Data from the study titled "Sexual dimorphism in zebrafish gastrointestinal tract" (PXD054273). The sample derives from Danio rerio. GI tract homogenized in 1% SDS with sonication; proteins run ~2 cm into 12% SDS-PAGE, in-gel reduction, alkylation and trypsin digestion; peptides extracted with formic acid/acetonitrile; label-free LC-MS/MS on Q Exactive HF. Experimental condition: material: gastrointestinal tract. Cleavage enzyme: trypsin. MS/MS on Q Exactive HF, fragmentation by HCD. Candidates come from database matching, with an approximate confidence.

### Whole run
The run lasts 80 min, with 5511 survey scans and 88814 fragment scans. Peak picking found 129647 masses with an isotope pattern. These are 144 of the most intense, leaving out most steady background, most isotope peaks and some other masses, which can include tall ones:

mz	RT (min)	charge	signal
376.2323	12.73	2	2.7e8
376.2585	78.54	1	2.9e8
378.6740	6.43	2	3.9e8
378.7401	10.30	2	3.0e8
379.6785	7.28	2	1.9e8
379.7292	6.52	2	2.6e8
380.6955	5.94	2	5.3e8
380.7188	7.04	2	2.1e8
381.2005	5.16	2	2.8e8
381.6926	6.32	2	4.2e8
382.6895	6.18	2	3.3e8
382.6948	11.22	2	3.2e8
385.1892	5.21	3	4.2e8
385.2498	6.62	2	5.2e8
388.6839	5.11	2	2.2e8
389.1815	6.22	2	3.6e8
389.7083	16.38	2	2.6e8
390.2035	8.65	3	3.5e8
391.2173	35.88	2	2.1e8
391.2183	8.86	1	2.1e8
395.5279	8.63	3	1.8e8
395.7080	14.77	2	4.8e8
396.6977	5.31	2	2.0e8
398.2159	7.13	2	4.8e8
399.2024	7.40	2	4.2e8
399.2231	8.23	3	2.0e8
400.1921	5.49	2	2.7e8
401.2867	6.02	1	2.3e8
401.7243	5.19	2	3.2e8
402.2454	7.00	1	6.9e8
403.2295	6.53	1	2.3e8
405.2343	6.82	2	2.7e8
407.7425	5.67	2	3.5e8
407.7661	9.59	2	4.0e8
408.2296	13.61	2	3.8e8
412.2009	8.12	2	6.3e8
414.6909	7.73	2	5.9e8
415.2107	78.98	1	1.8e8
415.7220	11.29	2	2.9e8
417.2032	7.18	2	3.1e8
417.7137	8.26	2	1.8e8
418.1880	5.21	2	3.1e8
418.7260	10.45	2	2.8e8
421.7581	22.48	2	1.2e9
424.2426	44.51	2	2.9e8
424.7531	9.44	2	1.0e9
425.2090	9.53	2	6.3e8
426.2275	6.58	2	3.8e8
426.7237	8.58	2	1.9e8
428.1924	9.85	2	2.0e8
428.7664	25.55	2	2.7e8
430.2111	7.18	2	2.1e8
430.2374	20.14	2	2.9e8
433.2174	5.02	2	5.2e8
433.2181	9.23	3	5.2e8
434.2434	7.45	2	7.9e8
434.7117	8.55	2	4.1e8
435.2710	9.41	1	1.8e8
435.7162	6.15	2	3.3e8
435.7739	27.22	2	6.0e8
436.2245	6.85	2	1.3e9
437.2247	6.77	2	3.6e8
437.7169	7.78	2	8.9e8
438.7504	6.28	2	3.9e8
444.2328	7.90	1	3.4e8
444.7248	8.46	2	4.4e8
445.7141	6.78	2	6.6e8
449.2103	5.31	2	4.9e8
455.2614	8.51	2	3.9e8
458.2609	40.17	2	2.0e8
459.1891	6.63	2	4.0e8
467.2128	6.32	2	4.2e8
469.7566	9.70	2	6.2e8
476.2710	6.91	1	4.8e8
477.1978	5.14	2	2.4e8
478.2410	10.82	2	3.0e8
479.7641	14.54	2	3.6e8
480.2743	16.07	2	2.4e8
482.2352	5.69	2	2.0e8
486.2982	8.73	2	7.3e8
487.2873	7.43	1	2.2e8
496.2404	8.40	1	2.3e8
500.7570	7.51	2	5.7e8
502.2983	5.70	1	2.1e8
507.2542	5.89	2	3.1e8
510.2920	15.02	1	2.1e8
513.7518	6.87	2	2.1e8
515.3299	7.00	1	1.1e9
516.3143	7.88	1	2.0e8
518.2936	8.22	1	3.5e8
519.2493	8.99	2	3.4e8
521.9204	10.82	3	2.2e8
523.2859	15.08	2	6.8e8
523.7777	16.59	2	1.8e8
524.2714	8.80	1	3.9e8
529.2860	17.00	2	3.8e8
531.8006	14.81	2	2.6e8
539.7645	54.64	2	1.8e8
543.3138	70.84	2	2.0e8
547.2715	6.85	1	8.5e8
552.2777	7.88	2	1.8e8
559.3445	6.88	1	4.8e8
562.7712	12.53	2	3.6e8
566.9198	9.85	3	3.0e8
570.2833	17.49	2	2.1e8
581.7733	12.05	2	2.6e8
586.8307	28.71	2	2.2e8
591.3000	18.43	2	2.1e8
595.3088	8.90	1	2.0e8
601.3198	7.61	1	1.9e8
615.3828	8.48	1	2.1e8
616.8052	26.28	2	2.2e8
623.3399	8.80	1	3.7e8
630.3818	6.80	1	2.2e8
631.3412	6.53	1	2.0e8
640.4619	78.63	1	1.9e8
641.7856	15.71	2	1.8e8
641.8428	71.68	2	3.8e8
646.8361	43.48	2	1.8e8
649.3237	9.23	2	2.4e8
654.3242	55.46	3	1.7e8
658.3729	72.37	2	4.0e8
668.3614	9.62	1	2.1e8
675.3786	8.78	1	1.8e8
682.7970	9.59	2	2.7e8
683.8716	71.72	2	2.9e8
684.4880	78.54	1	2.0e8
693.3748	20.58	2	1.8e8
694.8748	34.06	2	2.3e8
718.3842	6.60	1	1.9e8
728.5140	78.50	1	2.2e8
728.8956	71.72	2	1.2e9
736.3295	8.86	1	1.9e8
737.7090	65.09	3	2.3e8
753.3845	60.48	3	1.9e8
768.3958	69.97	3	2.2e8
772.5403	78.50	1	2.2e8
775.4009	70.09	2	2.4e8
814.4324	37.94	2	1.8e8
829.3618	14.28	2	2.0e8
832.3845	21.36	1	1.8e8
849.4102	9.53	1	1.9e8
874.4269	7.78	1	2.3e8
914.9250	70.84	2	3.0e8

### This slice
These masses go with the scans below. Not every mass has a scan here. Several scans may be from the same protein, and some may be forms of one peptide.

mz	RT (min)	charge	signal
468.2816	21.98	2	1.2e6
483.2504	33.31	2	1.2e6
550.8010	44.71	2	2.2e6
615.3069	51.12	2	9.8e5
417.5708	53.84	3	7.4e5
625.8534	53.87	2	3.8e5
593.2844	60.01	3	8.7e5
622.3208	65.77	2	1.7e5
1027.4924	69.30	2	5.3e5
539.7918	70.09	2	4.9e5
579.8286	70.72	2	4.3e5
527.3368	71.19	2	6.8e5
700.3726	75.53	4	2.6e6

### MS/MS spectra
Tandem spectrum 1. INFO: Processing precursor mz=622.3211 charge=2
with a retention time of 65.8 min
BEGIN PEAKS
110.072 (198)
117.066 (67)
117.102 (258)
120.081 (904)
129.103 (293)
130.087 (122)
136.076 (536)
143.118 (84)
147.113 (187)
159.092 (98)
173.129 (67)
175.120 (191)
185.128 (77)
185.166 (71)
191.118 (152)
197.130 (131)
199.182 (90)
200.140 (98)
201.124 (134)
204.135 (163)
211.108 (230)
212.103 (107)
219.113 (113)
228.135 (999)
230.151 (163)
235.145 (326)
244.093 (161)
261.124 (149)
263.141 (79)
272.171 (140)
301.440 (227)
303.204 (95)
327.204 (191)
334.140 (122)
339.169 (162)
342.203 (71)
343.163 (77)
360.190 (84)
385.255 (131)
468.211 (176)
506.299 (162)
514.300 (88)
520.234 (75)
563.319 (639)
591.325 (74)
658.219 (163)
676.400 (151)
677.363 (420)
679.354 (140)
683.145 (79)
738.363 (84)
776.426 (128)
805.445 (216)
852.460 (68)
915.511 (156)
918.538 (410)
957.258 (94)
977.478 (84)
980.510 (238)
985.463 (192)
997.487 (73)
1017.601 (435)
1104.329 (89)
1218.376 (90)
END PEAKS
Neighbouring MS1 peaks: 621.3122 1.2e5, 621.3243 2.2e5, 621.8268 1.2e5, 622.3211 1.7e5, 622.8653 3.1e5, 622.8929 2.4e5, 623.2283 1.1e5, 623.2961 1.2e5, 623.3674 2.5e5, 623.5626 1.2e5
Interpreted peaks: immonium Y (136.076), y1 (175.120), a2 (197.130), y2 (272.171), b3 (339.169), y3 (385.255), b4 (468.211), y4 (514.300), y5 (677.363), y6 (776.426)
Peptide matches:
#1 [Gln->pyro-Glu]-QINEVYEIPR [very high, 99%]
From: Apolipoprotein B-100 (apoba, A0A8N7T7N7)

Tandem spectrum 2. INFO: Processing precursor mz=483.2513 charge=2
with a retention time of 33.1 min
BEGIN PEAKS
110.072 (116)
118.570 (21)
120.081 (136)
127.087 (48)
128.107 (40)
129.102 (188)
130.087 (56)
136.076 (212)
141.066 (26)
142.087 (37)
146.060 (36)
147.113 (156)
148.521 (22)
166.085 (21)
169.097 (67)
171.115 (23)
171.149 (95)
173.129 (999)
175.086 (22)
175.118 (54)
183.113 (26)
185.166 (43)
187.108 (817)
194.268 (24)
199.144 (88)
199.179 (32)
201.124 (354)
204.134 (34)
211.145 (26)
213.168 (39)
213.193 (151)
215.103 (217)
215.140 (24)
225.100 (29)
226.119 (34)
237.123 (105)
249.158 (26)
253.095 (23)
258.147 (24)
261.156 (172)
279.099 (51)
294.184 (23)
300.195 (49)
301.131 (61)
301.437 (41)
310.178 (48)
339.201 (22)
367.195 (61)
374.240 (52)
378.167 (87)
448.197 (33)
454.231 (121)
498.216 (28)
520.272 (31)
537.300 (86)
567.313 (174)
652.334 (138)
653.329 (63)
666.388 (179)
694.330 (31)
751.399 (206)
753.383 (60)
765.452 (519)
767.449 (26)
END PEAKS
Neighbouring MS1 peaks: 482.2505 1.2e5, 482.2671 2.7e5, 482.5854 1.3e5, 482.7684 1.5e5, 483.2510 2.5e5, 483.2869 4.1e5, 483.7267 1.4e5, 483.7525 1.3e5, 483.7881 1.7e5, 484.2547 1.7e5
Interpreted peaks: y1-18 (129.102), y1-17 (130.087), immonium Y (136.076), y1 (147.113), a2 (187.108), b2 (215.103), y2 (261.156), y6-18^2+ (367.195), y3 (374.240), int(VDY) (378.167), y4-17 (520.272), y4 (537.300), y5 (652.334), y6 (751.399)
Peptide matches:
#1 DVVDYINK [very high, 99%]
From: Apolipoprotein B-100 (apoba, A0A8N7T7N7)
Looks chimeric with: TVVVLSGYK (2+), giving b2 (201.124), b3 (300.195), y2 (310.178), y4 (454.231), y5 (567.313), y6 (666.388), y7 (765.452)

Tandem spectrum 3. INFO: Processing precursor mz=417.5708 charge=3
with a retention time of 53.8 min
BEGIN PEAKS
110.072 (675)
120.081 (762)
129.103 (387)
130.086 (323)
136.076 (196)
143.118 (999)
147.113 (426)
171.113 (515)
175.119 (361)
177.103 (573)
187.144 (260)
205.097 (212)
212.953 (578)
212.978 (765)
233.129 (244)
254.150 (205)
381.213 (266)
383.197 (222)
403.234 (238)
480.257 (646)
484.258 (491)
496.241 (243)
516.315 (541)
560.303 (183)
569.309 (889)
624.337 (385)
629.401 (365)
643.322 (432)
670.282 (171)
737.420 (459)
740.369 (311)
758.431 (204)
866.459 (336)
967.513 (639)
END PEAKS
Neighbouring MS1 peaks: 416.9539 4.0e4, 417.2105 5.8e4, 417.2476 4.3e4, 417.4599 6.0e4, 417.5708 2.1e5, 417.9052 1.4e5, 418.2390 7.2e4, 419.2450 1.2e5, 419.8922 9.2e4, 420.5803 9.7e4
Interpreted peaks: immonium F (120.081), y1-18 (129.103), y1-17 (130.086), a2 (143.118), y1 (147.113), b2 (171.113), y3 (381.213), y8^2+ (484.258), y4 (496.241), y10-18^2+ (560.303), y10^2+ (569.309), y5 (624.337), y6 (737.420), y7 (866.459), y8 (967.513)
Peptide matches:
#1 IGLTELKDFSK [very high, 99%]
From: Apolipoprotein B-100 (apoba, A0A8N7T7N7)

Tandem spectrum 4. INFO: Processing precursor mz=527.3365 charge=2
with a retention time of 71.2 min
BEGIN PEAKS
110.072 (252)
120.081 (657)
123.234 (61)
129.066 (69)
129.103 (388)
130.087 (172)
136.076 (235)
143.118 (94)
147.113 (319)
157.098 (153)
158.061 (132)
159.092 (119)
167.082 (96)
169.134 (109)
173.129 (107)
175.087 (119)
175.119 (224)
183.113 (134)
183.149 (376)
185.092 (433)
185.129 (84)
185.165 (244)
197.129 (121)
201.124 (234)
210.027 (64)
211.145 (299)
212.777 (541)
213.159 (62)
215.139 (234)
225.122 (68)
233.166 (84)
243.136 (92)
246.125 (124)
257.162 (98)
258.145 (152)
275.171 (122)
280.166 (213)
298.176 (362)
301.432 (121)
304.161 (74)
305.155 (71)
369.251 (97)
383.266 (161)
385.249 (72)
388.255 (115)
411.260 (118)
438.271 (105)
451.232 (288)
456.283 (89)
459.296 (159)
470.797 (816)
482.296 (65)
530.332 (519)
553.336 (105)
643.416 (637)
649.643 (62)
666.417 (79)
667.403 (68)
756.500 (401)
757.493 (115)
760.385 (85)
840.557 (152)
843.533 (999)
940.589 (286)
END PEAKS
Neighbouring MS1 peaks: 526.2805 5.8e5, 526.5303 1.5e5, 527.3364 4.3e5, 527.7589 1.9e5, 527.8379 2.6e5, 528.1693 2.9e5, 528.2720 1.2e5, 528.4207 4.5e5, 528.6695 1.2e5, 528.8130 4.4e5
Interpreted peaks: y1-18 (129.103), y1-17 (130.087), y1 (147.113), int(PS-28) (157.098), int(PS-18) (167.082), int(SI-28) (173.129), int(SI-18) (183.113), a2 (183.149), int(PS) (185.092), int(LA) (185.129), int(SI) (201.124), b2 (211.145), y2-18 (257.162), y2-17 (258.145), y2 (275.171), b3-18 (280.166), b3 (298.176), int(ILAA) (369.251), a4 (383.266), y3 (388.255), b4 (411.260), y4 (459.296), y9^2+ (470.797), int(PSILA) (482.296), y5 (530.332), int(PSILAA) (553.336), y6 (643.416), b7 (666.417), y7 (756.500), y8 (843.533), y9 (940.589)
Peptide matches:
#1 LPSILAALQK [very high, 99%]
From: Apolipoprotein B-100 (apoba, A0A8N7T7N7)

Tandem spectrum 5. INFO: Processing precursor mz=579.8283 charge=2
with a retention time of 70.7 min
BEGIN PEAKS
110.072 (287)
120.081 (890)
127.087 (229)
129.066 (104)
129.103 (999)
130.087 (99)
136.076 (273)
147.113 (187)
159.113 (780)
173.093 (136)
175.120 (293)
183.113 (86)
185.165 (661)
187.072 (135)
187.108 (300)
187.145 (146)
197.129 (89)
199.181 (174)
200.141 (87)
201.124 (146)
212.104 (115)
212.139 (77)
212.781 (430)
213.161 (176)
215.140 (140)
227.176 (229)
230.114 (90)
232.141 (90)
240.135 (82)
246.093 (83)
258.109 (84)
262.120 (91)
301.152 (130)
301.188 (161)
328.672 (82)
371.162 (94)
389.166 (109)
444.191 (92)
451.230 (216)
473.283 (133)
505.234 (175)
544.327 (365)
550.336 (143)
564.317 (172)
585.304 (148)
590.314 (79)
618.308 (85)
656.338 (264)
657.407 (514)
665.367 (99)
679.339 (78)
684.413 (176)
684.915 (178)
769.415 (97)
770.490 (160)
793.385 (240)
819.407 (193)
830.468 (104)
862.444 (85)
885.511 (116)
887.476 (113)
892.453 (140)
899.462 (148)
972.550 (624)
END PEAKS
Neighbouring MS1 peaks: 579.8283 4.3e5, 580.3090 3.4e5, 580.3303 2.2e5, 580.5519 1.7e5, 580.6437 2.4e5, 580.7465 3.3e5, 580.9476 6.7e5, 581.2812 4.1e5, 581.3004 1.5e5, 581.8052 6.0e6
Interpreted peaks: a2 (159.113), y1 (175.120), b2 (187.108), y2 (232.141), b4-18 (371.162), b4 (389.166), y4 (473.283), y5 (544.327), y6 (657.407), y7 (770.490), y8 (885.511), y9 (972.550)
Peptide matches:
#1 SVSDILAQIGR [very high, 99%]
From: Apolipoprotein B-100 (apoba, A0A8N7T7N7)

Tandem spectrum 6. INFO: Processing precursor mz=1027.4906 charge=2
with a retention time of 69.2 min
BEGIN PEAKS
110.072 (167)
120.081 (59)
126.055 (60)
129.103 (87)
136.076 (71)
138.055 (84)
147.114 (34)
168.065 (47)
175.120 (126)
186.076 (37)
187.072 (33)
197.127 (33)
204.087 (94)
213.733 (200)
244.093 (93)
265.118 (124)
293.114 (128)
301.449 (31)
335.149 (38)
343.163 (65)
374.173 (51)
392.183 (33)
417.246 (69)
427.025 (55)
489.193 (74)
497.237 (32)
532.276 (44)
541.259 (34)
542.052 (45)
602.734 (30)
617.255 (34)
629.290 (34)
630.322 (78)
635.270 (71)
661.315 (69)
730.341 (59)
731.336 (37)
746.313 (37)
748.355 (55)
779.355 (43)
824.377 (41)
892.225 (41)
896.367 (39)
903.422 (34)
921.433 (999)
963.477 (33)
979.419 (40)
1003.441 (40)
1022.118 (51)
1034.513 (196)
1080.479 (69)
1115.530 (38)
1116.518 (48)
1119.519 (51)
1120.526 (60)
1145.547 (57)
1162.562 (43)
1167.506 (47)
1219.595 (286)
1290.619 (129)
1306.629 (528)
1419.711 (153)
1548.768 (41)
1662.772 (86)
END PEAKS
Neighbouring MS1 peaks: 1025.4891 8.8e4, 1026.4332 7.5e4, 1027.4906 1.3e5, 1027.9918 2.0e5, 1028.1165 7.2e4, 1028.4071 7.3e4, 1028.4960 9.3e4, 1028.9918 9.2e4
Interpreted peaks: immonium Y (136.076), y1 (175.120), int(DQ) (244.093), a2 (265.118), b2 (293.114), int(VDQ) (343.163), b3-18 (374.173), b3 (392.183), y3 (417.246), b4-18 (489.193), y4 (532.276), b5-18 (617.255), b5 (635.270), y5 (661.315), b6-18 (730.341), b6-17 (731.336), b6 (748.355), y6 (824.377), y7-18 (903.422), y7 (921.433), b9-17 (1003.441), y8 (1034.513), b10-18 (1115.530), b10-17 (1116.518), y9-17 (1145.547), y9 (1162.562), y10 (1219.595), y11 (1306.629), y12 (1419.711), y14 (1662.772)
Peptide matches:
#1 EYVDQLSGQIPYEDIER [very high, 99%]
From: Apolipoprotein B-100 (apoba, A0A8N7T7N7)

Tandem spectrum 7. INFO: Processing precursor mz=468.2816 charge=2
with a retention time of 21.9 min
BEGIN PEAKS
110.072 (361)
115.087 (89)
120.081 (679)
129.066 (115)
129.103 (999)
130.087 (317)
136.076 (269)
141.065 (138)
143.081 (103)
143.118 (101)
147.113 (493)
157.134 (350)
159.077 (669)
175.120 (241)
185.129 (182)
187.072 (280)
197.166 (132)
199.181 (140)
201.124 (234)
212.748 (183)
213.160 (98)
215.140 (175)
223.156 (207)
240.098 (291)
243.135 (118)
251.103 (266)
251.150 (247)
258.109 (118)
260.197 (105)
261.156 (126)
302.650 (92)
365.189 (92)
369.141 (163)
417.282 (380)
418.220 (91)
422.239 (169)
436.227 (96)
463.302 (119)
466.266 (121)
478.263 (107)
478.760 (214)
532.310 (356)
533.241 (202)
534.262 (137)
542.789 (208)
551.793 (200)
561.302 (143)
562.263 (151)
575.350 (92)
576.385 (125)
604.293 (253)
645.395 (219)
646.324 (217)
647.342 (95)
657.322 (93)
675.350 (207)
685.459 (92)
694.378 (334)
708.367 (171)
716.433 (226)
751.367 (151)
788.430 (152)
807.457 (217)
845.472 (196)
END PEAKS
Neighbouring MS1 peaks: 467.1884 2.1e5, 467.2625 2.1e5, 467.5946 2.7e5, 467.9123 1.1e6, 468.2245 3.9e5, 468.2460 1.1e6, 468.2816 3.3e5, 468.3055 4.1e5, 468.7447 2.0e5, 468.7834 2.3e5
Interpreted peaks: immonium F (120.081), y1-18 (129.103), y1-17 (130.087), y1 (147.113), y4 (466.266), y6 (694.378), y7 (807.457)
Peptide matches:
#1 KIIDFATK [very high, 98%]
From: Apolipoprotein B-100 (apoba, A0A8N7T7N7)

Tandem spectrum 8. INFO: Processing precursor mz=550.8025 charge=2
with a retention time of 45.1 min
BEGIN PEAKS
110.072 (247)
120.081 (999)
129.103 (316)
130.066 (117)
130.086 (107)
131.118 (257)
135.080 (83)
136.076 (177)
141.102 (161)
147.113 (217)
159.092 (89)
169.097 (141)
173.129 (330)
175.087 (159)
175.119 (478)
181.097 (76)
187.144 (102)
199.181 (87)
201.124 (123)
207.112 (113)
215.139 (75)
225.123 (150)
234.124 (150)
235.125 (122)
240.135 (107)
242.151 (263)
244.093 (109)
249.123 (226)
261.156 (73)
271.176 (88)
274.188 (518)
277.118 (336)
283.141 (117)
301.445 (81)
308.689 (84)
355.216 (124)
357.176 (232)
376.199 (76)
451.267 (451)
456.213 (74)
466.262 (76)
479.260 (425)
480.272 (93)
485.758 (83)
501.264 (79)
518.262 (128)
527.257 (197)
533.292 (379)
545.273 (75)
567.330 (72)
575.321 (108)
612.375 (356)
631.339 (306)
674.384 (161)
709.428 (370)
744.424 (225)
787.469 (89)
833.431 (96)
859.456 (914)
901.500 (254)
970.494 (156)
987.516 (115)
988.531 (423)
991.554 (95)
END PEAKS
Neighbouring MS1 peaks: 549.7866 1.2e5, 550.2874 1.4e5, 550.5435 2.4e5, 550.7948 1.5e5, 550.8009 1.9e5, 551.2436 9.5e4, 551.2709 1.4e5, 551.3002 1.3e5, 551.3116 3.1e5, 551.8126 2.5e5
Interpreted peaks: y1 (175.119), b2-17 (225.123), b2 (242.151), y2 (274.188), b3 (357.176), y4 (518.262), y5 (631.339), y6 (744.424), y7 (859.456), y8-17 (970.494), y8 (987.516)
Peptide matches:
#1 IQDIIEDVR [very high, 99%]
From: Apolipoprotein B-100 (apoba, A0A8N7T7N7)

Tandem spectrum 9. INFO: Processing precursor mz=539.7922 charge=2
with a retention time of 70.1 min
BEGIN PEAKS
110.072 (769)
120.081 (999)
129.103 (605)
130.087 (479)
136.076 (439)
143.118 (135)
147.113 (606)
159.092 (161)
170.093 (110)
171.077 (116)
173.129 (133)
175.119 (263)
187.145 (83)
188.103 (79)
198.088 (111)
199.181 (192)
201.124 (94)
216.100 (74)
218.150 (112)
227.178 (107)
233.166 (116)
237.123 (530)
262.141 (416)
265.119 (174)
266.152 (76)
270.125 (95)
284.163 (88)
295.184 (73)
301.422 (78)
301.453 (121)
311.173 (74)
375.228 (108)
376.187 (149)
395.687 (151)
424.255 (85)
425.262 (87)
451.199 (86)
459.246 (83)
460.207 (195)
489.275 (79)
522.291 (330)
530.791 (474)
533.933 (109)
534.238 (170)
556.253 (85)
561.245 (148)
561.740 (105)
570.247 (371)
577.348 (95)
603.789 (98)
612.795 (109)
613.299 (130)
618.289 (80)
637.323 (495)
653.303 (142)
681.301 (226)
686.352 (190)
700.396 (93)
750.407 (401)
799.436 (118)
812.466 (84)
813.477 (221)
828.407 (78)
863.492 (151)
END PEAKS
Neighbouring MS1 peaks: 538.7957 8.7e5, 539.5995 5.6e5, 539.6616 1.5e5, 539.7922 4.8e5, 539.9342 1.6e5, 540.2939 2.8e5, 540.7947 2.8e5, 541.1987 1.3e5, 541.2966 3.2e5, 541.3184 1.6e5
Interpreted peaks: immonium F (120.081), y1-18 (129.103), y1-17 (130.087), y1 (147.113), a2 (188.103), b2-18 (198.088), b2 (216.100), y2 (262.141), b3-18 (311.173), y3 (375.228), int(IDF) (376.187), b4-18 (424.255), int(IIDF) (489.275), y4 (522.291), p-18^2+ (530.791), y5 (637.323), b6-18 (686.352), y6 (750.407), b7-18 (799.436), y7 (863.492)
Peptide matches:
#1 QSIIDFIDK [very high, 99%]
From: Apolipoprotein B-100 (apoba, A0A8N7T7N7)

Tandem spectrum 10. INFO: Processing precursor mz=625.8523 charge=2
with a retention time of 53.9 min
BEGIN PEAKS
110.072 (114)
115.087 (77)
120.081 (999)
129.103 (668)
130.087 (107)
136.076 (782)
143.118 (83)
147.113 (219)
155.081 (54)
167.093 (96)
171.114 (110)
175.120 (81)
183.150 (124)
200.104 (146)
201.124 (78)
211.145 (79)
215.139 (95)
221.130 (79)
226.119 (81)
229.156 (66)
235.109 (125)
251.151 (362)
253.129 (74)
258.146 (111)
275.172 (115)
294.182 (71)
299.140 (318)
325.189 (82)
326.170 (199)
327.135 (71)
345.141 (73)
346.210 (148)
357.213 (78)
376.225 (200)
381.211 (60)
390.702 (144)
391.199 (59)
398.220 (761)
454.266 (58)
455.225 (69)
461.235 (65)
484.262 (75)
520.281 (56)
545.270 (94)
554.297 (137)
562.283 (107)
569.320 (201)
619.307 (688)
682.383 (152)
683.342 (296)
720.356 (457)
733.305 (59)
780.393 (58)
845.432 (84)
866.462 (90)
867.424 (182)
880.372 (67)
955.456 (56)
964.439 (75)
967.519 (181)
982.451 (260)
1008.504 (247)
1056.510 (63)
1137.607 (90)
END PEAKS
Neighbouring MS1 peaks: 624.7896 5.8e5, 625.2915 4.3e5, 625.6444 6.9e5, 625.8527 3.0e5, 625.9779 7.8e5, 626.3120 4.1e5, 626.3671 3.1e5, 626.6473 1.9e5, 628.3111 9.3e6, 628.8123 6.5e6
Same neutral mass as scan 3, at another charge and at about the same time. The peaks in common include scan 3's b2, y1, y3, y7, y8, y8^2+ and y10^2+.
Interpreted peaks: immonium F (120.081), y1-18 (129.103), y1-17 (130.087), a2 (143.118), y1 (147.113), b2 (171.114), y3 (381.211), y8^2+ (484.262), y10^2+ (569.320), y7 (866.462), y8 (967.519), y10 (1137.607)
Peptide matches:
#1 IGLTELKDFSK [very high, 98%]
From: Apolipoprotein B-100 (apoba, A0A8N7T7N7)
Looks chimeric with: YYKVEPLDFTGTDAQK (3+), giving y2 (275.172), b2 (327.135), y3 (346.210), y4 (461.235), b4 (554.297), y5 (562.283), y6 (619.307), b5 (683.342), y7 (720.356), b6 (780.393), y8 (867.424), y9 (982.451), b8 (1008.504)

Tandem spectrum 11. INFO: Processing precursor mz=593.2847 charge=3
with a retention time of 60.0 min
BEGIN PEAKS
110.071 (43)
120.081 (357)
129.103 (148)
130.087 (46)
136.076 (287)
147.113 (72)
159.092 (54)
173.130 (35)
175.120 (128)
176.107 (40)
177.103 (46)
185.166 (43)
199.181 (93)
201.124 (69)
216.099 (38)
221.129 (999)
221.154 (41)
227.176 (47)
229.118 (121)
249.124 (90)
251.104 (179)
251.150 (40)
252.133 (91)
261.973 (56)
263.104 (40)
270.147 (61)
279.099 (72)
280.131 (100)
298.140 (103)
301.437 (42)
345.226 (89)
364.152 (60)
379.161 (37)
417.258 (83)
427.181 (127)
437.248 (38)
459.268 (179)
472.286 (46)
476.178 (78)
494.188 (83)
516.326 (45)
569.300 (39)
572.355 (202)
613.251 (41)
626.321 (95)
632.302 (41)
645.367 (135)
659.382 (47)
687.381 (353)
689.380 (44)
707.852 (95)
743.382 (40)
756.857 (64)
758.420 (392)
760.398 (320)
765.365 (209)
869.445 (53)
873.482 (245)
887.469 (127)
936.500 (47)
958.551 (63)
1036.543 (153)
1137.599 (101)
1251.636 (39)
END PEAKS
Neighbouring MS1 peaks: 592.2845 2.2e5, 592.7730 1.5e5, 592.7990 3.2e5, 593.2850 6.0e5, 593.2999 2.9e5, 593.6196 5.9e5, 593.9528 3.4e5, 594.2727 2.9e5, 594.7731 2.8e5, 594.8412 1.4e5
Interpreted peaks: immonium F (120.081), y1-18 (129.103), y1-17 (130.087), immonium Y (136.076), y1 (147.113), int(ID-28) (201.124), int(NT) (216.099), a2 (221.129), int(ID) (229.118), b2 (249.124), int(DY-28) (251.104), int(FD) (263.104), int(DY) (279.099), b3 (364.152), int(YNT) (379.161), y3 (417.258), y7^2+ (437.248), int(DYNT) (494.188), y4 (516.326), y9^2+ (569.300), y10^2+ (626.321), y5 (645.367), y11^2+ (707.852), y12-17^2+ (756.857), y6 (760.398), y12^2+ (765.365), y7 (873.482), y8 (1036.543), y9 (1137.599), y10 (1251.636)
Peptide matches:
#1 TFDYNTYIDEVNRK [very high, 99%]
From: Apolipoprotein B-100 (apoba, A0A8N7T7N7)

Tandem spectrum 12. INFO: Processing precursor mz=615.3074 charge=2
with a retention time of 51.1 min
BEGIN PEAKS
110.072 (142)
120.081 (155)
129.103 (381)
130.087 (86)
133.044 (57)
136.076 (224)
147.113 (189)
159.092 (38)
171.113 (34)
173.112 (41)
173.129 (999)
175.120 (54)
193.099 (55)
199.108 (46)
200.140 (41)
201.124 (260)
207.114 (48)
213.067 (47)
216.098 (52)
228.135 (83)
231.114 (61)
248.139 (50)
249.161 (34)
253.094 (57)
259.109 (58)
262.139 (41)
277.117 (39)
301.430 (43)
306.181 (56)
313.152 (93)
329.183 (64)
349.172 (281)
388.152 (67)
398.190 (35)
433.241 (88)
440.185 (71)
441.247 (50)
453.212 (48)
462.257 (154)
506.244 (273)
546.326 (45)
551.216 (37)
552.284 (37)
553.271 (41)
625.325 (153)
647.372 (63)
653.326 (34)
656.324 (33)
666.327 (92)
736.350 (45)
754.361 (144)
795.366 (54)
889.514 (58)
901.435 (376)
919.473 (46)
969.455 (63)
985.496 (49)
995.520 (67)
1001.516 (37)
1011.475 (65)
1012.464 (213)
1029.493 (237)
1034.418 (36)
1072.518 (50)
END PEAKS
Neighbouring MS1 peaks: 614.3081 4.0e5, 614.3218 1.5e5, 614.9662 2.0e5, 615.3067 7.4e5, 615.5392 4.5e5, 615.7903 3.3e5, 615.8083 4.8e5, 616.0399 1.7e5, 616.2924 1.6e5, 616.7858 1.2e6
Interpreted peaks: immonium F (120.081), y1-18 (129.103), y1-17 (130.087), immonium Y (136.076), y1 (147.113), a2 (173.129), b2 (201.124), int(FE-18) (259.109), y2 (262.139), int(FE) (277.117), b3 (329.183), y3 (349.172), int(FEY) (440.185), y4 (462.257), y8-18^2+ (506.244), y5 (625.325), y6-18 (736.350), y6 (754.361), y7 (901.435), y8-18 (1011.475), y8-17 (1012.464), y8 (1029.493)
Peptide matches:
#1 SIQFEYISDK [very high, 99%]
From: Apolipoprotein B-100 (apoba, A0A8N7T7N7)

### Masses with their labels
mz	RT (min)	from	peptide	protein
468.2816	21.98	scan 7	KIIDFATK	apoba
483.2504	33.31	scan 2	DVVDYINK	apoba
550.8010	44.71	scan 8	IQDIIEDVR	apoba
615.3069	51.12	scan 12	SIQFEYISDK	apoba
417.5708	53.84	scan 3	IGLTELKDFSK	apoba
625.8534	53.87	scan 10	IGLTELKDFSK	apoba
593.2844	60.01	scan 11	TFDYNTYIDEVNRK	apoba
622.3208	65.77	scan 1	[Gln->pyro-Glu]-QINEVYEIPR	apoba
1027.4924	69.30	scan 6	EYVDQLSGQIPYEDIER	apoba
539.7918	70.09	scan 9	QSIIDFIDK	apoba
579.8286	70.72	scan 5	SVSDILAQIGR	apoba
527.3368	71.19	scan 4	LPSILAALQK	apoba
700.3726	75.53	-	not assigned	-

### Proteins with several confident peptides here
- Scans 1, 2, 3, 4, 5, 6, 7, 8, 9, 10, 11 and 12: 11 peptides of Apolipoprotein B-100 (apoba, A0A8N7T7N7). These scans cover residues 2120-2127, 2147-2157, 2246-2262, 2333-2342, 2379-2392, 2395-2412, 2463-2471, 2599-2607, 4054-4063 and 4327-4337 of its 4416 residues.